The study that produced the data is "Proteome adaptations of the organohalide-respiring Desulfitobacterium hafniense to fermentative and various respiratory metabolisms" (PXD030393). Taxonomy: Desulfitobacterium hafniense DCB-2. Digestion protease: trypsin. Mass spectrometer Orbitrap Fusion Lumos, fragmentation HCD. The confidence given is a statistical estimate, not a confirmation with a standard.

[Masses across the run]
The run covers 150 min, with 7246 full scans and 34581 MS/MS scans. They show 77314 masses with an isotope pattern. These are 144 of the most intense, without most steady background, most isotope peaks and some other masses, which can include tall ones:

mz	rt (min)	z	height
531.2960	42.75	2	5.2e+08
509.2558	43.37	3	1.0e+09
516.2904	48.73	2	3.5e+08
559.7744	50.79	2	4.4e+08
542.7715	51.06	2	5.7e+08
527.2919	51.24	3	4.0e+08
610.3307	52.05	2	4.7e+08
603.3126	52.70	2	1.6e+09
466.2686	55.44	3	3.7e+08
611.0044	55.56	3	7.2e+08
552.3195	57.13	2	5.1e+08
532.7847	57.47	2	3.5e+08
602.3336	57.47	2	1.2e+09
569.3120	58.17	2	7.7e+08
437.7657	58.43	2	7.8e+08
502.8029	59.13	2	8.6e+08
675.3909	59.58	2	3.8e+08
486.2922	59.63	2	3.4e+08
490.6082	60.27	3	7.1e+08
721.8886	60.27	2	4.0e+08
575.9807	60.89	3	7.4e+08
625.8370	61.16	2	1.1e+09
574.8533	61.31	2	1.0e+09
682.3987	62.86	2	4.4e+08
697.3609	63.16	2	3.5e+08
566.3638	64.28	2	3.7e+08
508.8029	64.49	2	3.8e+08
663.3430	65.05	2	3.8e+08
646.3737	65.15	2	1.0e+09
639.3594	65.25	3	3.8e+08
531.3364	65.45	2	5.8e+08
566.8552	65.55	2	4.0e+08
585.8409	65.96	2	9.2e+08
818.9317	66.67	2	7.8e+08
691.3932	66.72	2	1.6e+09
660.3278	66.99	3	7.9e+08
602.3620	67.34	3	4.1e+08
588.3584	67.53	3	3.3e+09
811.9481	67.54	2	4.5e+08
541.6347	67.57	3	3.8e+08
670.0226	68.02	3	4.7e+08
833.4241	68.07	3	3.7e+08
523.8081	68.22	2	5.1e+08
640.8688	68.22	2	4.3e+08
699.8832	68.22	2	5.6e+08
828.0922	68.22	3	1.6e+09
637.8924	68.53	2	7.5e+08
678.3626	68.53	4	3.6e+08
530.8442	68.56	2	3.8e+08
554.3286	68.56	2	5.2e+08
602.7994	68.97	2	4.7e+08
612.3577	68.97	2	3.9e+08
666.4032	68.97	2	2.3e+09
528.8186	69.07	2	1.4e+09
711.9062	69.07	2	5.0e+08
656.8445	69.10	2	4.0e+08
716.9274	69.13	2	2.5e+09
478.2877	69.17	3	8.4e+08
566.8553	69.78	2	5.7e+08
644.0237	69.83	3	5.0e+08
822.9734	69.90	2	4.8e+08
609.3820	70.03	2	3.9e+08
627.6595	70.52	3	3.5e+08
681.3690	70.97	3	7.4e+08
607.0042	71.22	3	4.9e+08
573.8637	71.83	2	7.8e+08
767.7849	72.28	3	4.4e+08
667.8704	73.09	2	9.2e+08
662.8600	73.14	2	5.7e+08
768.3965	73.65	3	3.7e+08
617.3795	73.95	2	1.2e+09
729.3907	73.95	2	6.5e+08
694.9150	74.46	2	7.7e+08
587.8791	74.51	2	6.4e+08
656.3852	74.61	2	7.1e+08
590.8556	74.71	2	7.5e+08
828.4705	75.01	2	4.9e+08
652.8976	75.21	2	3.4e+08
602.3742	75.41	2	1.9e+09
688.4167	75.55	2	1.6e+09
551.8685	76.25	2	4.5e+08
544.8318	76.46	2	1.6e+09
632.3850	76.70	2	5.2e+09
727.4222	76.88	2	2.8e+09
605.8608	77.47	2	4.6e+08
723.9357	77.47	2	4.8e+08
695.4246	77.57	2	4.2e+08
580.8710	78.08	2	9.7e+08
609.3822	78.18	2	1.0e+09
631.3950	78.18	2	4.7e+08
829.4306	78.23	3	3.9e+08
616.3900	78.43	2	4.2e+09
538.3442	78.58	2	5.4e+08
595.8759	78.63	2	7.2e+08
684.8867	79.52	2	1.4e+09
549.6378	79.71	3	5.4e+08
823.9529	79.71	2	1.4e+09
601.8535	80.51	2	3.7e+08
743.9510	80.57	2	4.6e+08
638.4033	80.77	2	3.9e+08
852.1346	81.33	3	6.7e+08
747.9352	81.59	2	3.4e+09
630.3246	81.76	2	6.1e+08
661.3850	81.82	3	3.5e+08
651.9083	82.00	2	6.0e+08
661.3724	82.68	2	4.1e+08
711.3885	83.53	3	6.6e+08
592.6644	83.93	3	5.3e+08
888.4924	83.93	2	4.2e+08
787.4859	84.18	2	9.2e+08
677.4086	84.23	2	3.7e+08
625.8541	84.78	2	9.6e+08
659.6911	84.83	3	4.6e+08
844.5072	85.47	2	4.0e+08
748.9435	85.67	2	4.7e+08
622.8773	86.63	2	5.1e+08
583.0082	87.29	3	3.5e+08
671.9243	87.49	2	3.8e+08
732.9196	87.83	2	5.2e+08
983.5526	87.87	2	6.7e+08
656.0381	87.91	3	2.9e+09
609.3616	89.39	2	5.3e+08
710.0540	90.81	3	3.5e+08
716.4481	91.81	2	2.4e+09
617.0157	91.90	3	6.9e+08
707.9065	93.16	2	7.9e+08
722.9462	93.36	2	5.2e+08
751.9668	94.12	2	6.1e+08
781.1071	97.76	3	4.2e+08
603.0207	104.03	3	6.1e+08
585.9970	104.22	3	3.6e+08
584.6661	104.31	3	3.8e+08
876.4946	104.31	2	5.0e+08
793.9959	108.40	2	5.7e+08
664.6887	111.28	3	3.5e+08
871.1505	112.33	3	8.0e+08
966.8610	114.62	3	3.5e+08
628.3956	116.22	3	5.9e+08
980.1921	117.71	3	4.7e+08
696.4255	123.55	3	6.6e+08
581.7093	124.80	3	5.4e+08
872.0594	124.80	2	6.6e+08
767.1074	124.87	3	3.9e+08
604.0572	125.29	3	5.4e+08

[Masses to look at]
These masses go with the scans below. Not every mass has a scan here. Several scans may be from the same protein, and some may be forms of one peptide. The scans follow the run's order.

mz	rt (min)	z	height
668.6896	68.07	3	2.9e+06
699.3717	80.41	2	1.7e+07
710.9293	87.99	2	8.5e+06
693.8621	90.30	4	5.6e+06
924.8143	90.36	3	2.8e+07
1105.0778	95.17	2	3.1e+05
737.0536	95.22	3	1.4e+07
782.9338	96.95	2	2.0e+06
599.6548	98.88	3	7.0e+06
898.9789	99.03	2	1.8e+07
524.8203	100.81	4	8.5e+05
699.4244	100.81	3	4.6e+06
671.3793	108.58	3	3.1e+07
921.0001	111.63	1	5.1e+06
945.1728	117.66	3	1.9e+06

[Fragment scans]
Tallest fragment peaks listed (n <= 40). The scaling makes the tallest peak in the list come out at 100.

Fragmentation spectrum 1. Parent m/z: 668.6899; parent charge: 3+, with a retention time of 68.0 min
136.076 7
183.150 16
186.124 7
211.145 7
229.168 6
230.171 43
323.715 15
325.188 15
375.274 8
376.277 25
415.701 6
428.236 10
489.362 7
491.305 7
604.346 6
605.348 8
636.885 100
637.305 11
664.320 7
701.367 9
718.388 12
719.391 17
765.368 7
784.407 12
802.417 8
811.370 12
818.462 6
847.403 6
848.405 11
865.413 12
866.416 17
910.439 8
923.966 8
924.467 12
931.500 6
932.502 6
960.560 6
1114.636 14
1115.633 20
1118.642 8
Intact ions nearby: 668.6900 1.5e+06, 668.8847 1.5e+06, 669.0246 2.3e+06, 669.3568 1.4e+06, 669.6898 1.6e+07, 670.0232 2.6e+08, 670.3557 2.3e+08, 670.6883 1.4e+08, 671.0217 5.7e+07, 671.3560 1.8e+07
ID: [TMT6plex]-EYDSSVIYGDNRK[TMT6plex]
Estimated confidence: 99%
Protein: NAD-dependent epimerase/dehydratase (Dhaf_4463, B8FVR4)
Fragment annotation: 230.171 (intact tag), 376.277 (y_1), 323.715 (y_3²⁺), 811.370 (b_5), 637.305 (b_3), 910.439 (b_6), 136.076 (immonium Y)

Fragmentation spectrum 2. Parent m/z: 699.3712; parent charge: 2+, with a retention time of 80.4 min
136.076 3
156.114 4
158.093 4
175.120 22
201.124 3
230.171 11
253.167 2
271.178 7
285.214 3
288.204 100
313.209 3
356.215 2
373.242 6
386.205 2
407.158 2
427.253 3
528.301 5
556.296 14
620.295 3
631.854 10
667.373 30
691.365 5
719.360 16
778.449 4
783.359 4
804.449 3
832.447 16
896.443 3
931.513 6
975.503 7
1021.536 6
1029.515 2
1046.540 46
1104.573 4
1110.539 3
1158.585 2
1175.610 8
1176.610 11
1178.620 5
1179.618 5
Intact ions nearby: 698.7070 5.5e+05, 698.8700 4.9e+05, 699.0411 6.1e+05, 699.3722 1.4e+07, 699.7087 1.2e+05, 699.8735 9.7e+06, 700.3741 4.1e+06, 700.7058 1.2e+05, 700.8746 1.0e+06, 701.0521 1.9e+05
ID: [TMT6plex]-M[Oxidation]NEYLVDIR
Estimated confidence: 99%
Protein: Oligopeptide/dipeptide ABC transporter, ATPase subunit (Dhaf_3018, B8FZY0)
Fragment annotation: 288.204 (y_2), 1046.540 (b_7-CH4SO), 667.373 (prec-CH4SO²⁺), 175.120 (y_1), 719.360 (b_4-CH4SO), 832.447 (b_5-CH4SO), 556.296 (b_3-CH4SO), 230.171 (intact tag), 271.178 (y_2-NH3), 931.513 (b_6-CH4SO), 1021.536 (y_8), 778.449 (y_6), 783.359 (b_4), 158.093 (y_1-NH3), 427.253 (b_2-CH4SO), 136.076 (immonium Y), 1110.539 (b_7), 620.295 (b_3), 896.443 (b_5), 407.158 (internal-NEY), 386.205 (y_3-NH3)

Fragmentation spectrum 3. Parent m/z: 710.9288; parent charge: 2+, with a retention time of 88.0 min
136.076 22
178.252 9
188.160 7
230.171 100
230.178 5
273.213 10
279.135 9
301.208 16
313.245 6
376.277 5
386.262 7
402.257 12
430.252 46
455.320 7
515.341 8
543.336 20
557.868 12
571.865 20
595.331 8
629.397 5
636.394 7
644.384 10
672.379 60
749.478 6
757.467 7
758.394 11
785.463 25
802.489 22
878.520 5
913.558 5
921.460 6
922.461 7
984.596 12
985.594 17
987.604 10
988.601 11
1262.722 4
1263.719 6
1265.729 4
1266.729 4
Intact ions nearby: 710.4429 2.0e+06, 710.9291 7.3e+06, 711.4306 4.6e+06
ID: [TMT6plex]-AEIELK[TMT6plex]PY
Estimated confidence: 99%
Protein: Peptidase U62 modulator of DNA gyrase (Dhaf_4087, B8FT80)
Fragment annotation: 230.171 (intact tag), 672.379 (b_4), 430.252 (b_2), 785.463 (b_5), 136.076 (immonium Y), 571.865 (b_6²⁺), 543.336 (b_3), 301.208 (b_1), 402.257 (a_2), 644.384 (a_4), 273.213 (a_1), 279.135 (y_2), 515.341 (a_3), 455.320 (internal-K[TMT6plex]P), 757.467 (a_5), 636.394 (y_3), 749.478 (y_4), 878.520 (y_5)

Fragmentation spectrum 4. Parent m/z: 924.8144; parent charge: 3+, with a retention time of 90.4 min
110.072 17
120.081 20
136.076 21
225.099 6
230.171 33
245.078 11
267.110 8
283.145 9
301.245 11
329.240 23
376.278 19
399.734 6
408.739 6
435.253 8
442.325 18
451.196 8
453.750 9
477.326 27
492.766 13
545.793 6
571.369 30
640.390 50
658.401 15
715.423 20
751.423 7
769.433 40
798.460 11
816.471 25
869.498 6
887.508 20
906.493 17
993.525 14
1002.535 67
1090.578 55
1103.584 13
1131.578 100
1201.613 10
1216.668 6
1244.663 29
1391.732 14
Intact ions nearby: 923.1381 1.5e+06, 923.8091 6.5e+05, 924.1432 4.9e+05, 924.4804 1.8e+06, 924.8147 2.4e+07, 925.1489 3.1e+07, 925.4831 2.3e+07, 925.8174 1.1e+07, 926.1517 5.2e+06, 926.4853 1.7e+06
ID: [TMT6plex]-VIESGTADEIFYQPSHEYTK[TMT6plex]
Estimated confidence: 99%
Protein: Oligopeptide/dipeptide ABC transporter, ATPase subunit (Dhaf_3018, B8FZY0)
Fragment annotation: 1131.578 (b_9), 1002.535 (b_8), 1090.578 (y_7), 640.390 (y_3), 769.433 (y_4), 230.171 (intact tag), 571.369 (b_3), 1244.663 (b_10), 477.326 (y_2), 816.471 (b_6), 329.240 (b_1), 136.076 (immonium Y), 887.508 (b_7), 715.423 (b_5), 120.081 (immonium F), 376.278 (y_1), 442.325 (b_2), 110.072 (immonium H), 906.493 (y_5), 658.401 (b_4), 993.525 (y_6), 1391.732 (b_11), 1103.584 (a_9), 245.078 (internal-DE), 798.460 (b_6-H2O), 301.245 (a_1), 1201.613 (y_8-NH3), 453.750 (y_5²⁺), 451.196 (internal-PSHE), 267.110 (internal-HE), 751.423 (y_4-H2O), 225.099 (internal-SH), 545.793 (y_7²⁺), 1216.668 (a_10), 869.498 (b_7-H2O)

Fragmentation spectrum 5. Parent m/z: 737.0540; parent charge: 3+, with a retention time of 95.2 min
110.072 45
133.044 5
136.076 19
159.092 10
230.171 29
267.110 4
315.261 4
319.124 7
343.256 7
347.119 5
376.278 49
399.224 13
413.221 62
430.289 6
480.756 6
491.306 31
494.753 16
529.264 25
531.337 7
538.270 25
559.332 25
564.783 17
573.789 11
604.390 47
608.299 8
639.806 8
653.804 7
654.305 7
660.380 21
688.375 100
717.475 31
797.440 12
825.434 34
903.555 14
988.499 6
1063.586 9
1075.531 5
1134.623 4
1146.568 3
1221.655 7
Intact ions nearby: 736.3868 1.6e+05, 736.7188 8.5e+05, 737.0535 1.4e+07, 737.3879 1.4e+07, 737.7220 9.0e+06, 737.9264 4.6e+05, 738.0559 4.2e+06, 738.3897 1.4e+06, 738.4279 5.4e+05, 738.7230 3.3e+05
ID: [TMT6plex]-LSEEHYSAC[Carbamidomethyl]WLLDK[TMT6plex]
Estimated confidence: 99%
Protein: Oligopeptide/dipeptide ABC transporter, ATPase subunit (Dhaf_3018, B8FZY0)
Fragment annotation: 688.375 (b_4), 413.221 (b_5²⁺), 376.278 (y_1), 604.390 (y_3), 110.072 (immonium H), 825.434 (b_5), 491.306 (y_2), 717.475 (y_4), 230.171 (intact tag), 529.264 (b_7-H2O²⁺), 538.270 (b_7²⁺), 559.332 (b_3), 660.380 (a_4), 136.076 (immonium Y), 564.783 (b_8-H2O²⁺), 494.753 (b_6²⁺), 903.555 (y_5), 797.440 (a_5), 573.789 (b_8²⁺), 159.092 (immonium W), 1063.586 (y_6), 319.124 (internal-C[Carbamidomethyl]W-CO), 343.256 (b_1), 654.305 (b_9²⁺ isotope), 653.804 (b_9²⁺), 531.337 (a_3), 1221.655 (y_8), 988.499 (b_6), 430.289 (b_2), 133.044 (immonium C(cam)), 347.119 (internal-C[Carbamidomethyl]W), 1075.531 (b_7), 1134.623 (y_7), 315.261 (a_1), 267.110 (internal-EH), 1146.568 (b_8)

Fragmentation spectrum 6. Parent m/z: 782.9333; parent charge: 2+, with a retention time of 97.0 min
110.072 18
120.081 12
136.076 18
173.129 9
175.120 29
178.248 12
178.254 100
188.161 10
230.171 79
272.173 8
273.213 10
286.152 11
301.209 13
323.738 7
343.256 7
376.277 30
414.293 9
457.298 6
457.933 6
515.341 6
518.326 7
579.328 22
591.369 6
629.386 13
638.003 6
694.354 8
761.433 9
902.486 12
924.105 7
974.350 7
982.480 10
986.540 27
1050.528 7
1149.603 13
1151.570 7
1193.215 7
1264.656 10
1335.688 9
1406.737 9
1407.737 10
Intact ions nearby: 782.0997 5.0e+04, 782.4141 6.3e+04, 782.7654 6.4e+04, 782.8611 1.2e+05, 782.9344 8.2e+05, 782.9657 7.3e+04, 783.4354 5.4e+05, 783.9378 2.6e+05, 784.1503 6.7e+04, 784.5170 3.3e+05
ID: [TMT6plex]-ALTNLEDYIQR
Estimated confidence: 99%
Protein: Phage-related protein (Dhaf_4563, B8FWR6)
Fragment annotation: 230.171 (intact tag), 175.120 (y_1), 986.540 (b_7), 579.328 (y_4), 136.076 (immonium Y), 629.386 (b_4), 1149.603 (b_8), 301.209 (b_1), 286.152 (y_2-NH3), 1264.656 (y_10), 273.213 (a_1), 414.293 (b_2), 694.354 (y_5), 1151.570 (y_9), 1050.528 (y_8), 515.341 (b_3)

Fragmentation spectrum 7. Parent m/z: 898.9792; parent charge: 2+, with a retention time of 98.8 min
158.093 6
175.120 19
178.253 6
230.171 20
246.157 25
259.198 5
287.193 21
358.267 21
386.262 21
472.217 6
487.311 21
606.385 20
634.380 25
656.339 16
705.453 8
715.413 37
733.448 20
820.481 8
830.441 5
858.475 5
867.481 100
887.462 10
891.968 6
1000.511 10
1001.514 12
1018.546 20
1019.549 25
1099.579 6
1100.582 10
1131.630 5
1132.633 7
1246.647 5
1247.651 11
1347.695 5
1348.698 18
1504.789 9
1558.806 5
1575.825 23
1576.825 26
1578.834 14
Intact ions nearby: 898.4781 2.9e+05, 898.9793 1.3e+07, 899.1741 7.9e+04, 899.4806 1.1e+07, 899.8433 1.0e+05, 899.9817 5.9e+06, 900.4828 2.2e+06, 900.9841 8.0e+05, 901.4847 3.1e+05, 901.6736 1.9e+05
ID: [TMT6plex]-GVTFVSM[Oxidation]DLLNEAR
Estimated confidence: 99%
Protein: NAD-dependent epimerase/dehydratase (Dhaf_4463, B8FVR4)
Fragment annotation: 715.413 (y_6), 634.380 (b_4), 1019.549 (b_8-CH4SO isotope), 246.157 (y_2), 386.262 (b_2), 487.311 (b_3), 287.193 (b_1), 358.267 (a_2), 1018.546 (b_8-CH4SO), 733.448 (b_5), 606.385 (a_4), 230.171 (intact tag), 175.120 (y_1), 1000.511 (y_9-CH4SO), 705.453 (a_5), 820.481 (b_6), 472.217 (y_4-NH3), 1099.579 (y_10-CH4SO), 158.093 (y_1-NH3), 1347.695 (y_12-CH4SO), 830.441 (y_7), 259.198 (a_1), 1131.630 (b_9-CH4SO), 1246.647 (y_11-CH4SO)

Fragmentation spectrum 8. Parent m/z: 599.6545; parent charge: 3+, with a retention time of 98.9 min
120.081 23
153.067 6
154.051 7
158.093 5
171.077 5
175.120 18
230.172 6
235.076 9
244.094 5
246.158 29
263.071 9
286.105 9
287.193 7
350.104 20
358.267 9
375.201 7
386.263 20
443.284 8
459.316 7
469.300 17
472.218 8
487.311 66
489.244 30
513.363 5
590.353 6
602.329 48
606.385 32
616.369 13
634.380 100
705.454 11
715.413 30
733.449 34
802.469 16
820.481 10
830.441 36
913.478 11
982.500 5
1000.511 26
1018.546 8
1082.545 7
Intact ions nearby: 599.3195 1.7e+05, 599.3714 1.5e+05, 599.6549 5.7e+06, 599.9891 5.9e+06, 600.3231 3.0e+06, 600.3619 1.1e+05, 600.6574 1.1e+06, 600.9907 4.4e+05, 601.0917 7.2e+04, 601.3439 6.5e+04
The same neutral mass as scan 7, in a different charge state and at about the same time. The peaks in common include that scan's b_3, b_4, b_5, b_6, y_1, y_2, y_6 and y_7.
ID: [TMT6plex]-GVTFVSM[Oxidation]DLLNEAR
Estimated confidence: 99%
Protein: NAD-dependent epimerase/dehydratase (Dhaf_4463, B8FVR4)
Fragment annotation: 634.380 (b_4), 487.311 (b_3), 602.329 (y_5), 830.441 (y_7), 733.449 (b_5), 606.385 (a_4), 489.244 (y_4), 715.413 (y_6), 246.158 (y_2), 1000.511 (y_9-CH4SO), 120.081 (immonium F), 386.263 (b_2), 350.104 (internal-SM[Oxidation]D), 175.120 (y_1), 469.300 (b_3-H2O), 802.469 (b_6-H2O), 616.369 (b_4-H2O), 705.454 (a_5), 913.478 (y_8-CH4SO), 820.481 (b_6), 358.267 (a_2), 235.076 (internal-SM[Oxidation]), 263.071 (internal-M[Oxidation]D), 1018.546 (b_8-CH4SO), 472.218 (y_4-NH3), 459.316 (a_3), 375.201 (y_3), 287.193 (b_1), 1082.545 (b_8), 230.172 (intact tag), 244.094 (internal-NE), 158.093 (y_1-NH3)

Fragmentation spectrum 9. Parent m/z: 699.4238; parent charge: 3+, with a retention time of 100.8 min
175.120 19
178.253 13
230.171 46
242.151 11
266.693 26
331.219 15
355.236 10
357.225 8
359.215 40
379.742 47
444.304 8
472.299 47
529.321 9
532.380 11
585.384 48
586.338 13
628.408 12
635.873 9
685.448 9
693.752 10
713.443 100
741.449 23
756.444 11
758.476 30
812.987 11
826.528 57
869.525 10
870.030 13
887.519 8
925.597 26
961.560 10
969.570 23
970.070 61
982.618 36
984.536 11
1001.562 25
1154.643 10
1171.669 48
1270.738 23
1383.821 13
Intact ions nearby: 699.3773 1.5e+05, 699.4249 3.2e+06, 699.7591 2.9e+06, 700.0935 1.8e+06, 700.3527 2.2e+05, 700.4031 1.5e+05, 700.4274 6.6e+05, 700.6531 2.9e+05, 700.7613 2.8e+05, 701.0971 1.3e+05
ID: [TMT6plex]-ELLQLVGINEPEK[TMT6plex]R
Estimated confidence: 99%
Protein: Oligopeptide/dipeptide ABC transporter, ATPase subunit (Dhaf_3018, B8FZY0)
Fragment annotation: 713.443 (b_4), 826.528 (b_5), 1171.669 (y_8), 585.384 (b_3), 472.299 (b_2), 379.742 (y_4²⁺), 230.171 (intact tag), 359.215 (b_1), 982.618 (b_7), 758.476 (y_4), 925.597 (b_6), 266.693 (y_2²⁺), 1001.562 (y_6), 741.449 (y_4-NH3), 1270.738 (y_9), 175.120 (y_1), 1383.821 (y_10), 586.338 (y_8²⁺), 870.030 (y_13²⁺ isotope), 532.380 (y_2), 242.151 (internal-LQ), 756.444 (y_11²⁺), 812.987 (y_12²⁺), 984.536 (y_6-NH3), 355.236 (internal-LLQ), 1154.643 (y_8-NH3), 869.525 (y_13²⁺), 693.752 (prec-NH3³⁺), 635.873 (y_9²⁺), 685.448 (a_4), 444.304 (a_2), 887.519 (y_5)

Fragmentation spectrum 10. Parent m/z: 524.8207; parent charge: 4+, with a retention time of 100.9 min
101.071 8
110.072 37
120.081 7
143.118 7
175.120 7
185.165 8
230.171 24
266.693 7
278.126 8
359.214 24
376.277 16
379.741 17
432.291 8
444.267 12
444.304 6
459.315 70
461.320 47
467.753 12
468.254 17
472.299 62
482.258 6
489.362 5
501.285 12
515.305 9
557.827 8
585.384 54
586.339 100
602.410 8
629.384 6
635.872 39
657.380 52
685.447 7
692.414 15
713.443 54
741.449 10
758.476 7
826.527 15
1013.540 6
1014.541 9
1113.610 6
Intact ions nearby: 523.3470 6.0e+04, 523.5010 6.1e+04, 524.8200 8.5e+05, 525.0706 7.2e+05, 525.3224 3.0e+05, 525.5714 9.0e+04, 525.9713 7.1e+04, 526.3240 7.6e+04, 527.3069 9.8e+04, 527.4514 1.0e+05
Same neutral mass as scan 9, in a different charge state and at about the same time. Shared peaks include scan 9's b_4, b_5, y_1, y_2²⁺, y_4, y_4²⁺, y_8²⁺ and y_9²⁺.
ID: [TMT6plex]-ELLQLVGINEPEK[TMT6plex]R
Estimated confidence: 99%
Protein: Oligopeptide/dipeptide ABC transporter, ATPase subunit (Dhaf_3018, B8FZY0)
Fragment annotation: 586.339 (y_8²⁺), 472.299 (b_2), 585.384 (b_3), 713.443 (b_4), 635.872 (y_9²⁺), 359.214 (b_1), 230.171 (intact tag), 379.741 (y_4²⁺), 692.414 (y_10²⁺), 826.527 (b_5), 444.267 (y_5²⁺), 501.285 (y_6²⁺), 741.449 (y_4-NH3), 101.071 (immonium Q), 557.827 (y_7²⁺), 266.693 (y_2²⁺), 175.120 (y_1), 685.447 (a_4), 758.476 (y_4), 444.304 (a_2)

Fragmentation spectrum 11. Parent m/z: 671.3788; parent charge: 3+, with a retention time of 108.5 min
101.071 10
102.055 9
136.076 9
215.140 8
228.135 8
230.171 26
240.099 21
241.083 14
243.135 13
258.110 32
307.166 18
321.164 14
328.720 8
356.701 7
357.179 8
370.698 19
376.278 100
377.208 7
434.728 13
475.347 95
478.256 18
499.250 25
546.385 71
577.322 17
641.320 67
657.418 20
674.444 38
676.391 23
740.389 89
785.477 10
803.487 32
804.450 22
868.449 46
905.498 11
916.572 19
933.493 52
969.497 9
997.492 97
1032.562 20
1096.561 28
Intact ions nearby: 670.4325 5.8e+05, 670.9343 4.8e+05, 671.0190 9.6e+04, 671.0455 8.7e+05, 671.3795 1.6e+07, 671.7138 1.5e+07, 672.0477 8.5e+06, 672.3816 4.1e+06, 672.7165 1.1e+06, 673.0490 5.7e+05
ID: [TMT6plex]-M[Oxidation]TYVQEVLEQAVK[TMT6plex]
Estimated confidence: 99%
Protein: Glutamate dehydrogenase (Dhaf_4852, B8G0B1)
Fragment annotation: 376.278 (y_1), 997.492 (b_6), 475.347 (y_2), 740.389 (b_4), 546.385 (y_3), 641.320 (b_3), 933.493 (b_6-CH4SO), 868.449 (b_5), 674.444 (y_4), 803.487 (y_5), 258.110 (internal-QE), 1096.561 (b_7), 230.171 (intact tag), 676.391 (b_4-CH4SO), 804.450 (b_5-CH4SO), 240.099 (internal-QE-H2O), 657.418 (y_4-NH3), 1032.562 (b_7-CH4SO), 916.572 (y_6), 478.256 (b_2), 577.322 (b_3-CH4SO), 243.135 (internal-LE), 785.477 (y_5-H2O), 101.071 (immonium Q), 136.076 (immonium Y), 969.497 (a_6), 102.055 (immonium E), 228.135 (internal-VQ), 215.140 (internal-LE-CO), 357.179 (internal-VQE), 377.208 (b_1)

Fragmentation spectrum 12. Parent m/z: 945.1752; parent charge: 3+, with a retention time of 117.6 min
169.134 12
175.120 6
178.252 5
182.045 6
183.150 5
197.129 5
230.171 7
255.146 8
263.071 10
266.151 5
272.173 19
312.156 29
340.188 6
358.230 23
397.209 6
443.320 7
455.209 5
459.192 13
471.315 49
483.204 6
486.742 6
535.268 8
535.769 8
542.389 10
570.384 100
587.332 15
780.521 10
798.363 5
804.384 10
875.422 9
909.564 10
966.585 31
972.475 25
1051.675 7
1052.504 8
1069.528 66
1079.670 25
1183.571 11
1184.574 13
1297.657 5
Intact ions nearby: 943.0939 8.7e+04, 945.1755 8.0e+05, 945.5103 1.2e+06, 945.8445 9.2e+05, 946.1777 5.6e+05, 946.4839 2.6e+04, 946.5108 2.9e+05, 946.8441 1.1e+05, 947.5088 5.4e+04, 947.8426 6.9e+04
ID: [TMT6plex]-QLVPIEGLPVDM[Oxidation]LNPPAGC[Carbamidomethyl]PFAPR
Estimated confidence: 99%
Protein: Oligopeptide/dipeptide ABC transporter, ATPase subunit (Dhaf_3018, B8FZY0)
Fragment annotation: 570.384 (b_3), 1069.528 (y_10), 471.315 (b_2), 966.585 (b_7), 312.156 (internal-PVD), 972.475 (y_9), 1079.670 (b_8), 358.230 (b_1), 272.173 (y_2), 587.332 (y_5), 459.192 (internal-PVDM[Oxidation]), 1184.574 (y_11 isotope), 169.134 (internal-VP-CO), 1183.571 (y_11), 542.389 (a_3), 780.521 (b_5), 263.071 (internal-DM[Oxidation]), 909.564 (b_6), 804.384 (y_7), 875.422 (y_8), 535.769 (y_10²⁺ isotope), 255.146 (y_2-NH3), 1052.504 (y_10-NH3), 535.268 (y_10²⁺), 1051.675 (a_8), 443.320 (a_2), 230.171 (intact tag), 483.204 (internal-PPAGC[Carbamidomethyl]), 340.188 (internal-PIE), 175.120 (y_1), 397.209 (internal-PIEG), 486.742 (y_9²⁺), 197.129 (internal-VP), 266.151 (internal-PPA)

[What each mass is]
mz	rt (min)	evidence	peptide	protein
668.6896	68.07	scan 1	[TMT6plex]-EYDSSVIYGDNRK[TMT6plex]	NAD-dependent epimerase/dehydratase (B8FVR4)
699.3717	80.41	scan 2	[TMT6plex]-M[Oxidation]NEYLVDIR	Oligopeptide/dipeptide ABC transporter, ATPase subunit (B8FZY0)
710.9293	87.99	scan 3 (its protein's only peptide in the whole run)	[TMT6plex]-AEIELK[TMT6plex]PY	Peptidase U62 modulator of DNA gyrase (B8FT80) (rests on one peptide)
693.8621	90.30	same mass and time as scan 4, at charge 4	[TMT6plex]-VIESGTADEIFYQPSHEYTK[TMT6plex]	Oligopeptide/dipeptide ABC transporter, ATPase subunit (B8FZY0)
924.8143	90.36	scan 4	[TMT6plex]-VIESGTADEIFYQPSHEYTK[TMT6plex]	Oligopeptide/dipeptide ABC transporter, ATPase subunit (B8FZY0)
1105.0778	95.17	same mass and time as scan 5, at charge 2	[TMT6plex]-LSEEHYSAC[Carbamidomethyl]WLLDK[TMT6plex]	Oligopeptide/dipeptide ABC transporter, ATPase subunit (B8FZY0)
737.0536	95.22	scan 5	[TMT6plex]-LSEEHYSAC[Carbamidomethyl]WLLDK[TMT6plex]	Oligopeptide/dipeptide ABC transporter, ATPase subunit (B8FZY0)
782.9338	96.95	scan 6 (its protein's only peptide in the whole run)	[TMT6plex]-ALTNLEDYIQR	Phage-related protein (B8FWR6) (rests on one peptide)
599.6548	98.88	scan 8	[TMT6plex]-GVTFVSM[Oxidation]DLLNEAR	NAD-dependent epimerase/dehydratase (B8FVR4)
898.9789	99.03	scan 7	[TMT6plex]-GVTFVSM[Oxidation]DLLNEAR	NAD-dependent epimerase/dehydratase (B8FVR4)
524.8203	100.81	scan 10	[TMT6plex]-ELLQLVGINEPEK[TMT6plex]R	Oligopeptide/dipeptide ABC transporter, ATPase subunit (B8FZY0)
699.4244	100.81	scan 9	[TMT6plex]-ELLQLVGINEPEK[TMT6plex]R	Oligopeptide/dipeptide ABC transporter, ATPase subunit (B8FZY0)
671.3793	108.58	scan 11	[TMT6plex]-M[Oxidation]TYVQEVLEQAVK[TMT6plex]	Glutamate dehydrogenase (B8G0B1)
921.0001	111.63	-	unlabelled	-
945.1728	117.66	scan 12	[TMT6plex]-QLVPIEGLPVDM[Oxidation]LNPPAGC[Carbamidomethyl]PFAPR	Oligopeptide/dipeptide ABC transporter, ATPase subunit (B8FZY0)

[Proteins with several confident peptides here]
- Scans 1, 7 and 8: 2 peptides of NAD-dependent epimerase/dehydratase (Dhaf_4463, B8FVR4). These scans cover residues 44-57 and 262-274 of its 285 residues.
- Scans 2, 4, 5, 9, 10 and 12: 5 peptides of Oligopeptide/dipeptide ABC transporter, ATPase subunit (Dhaf_3018, B8FZY0). These scans cover residues 1-9, 135-148, 234-253, 269-292 and 310-323 of its 335 residues.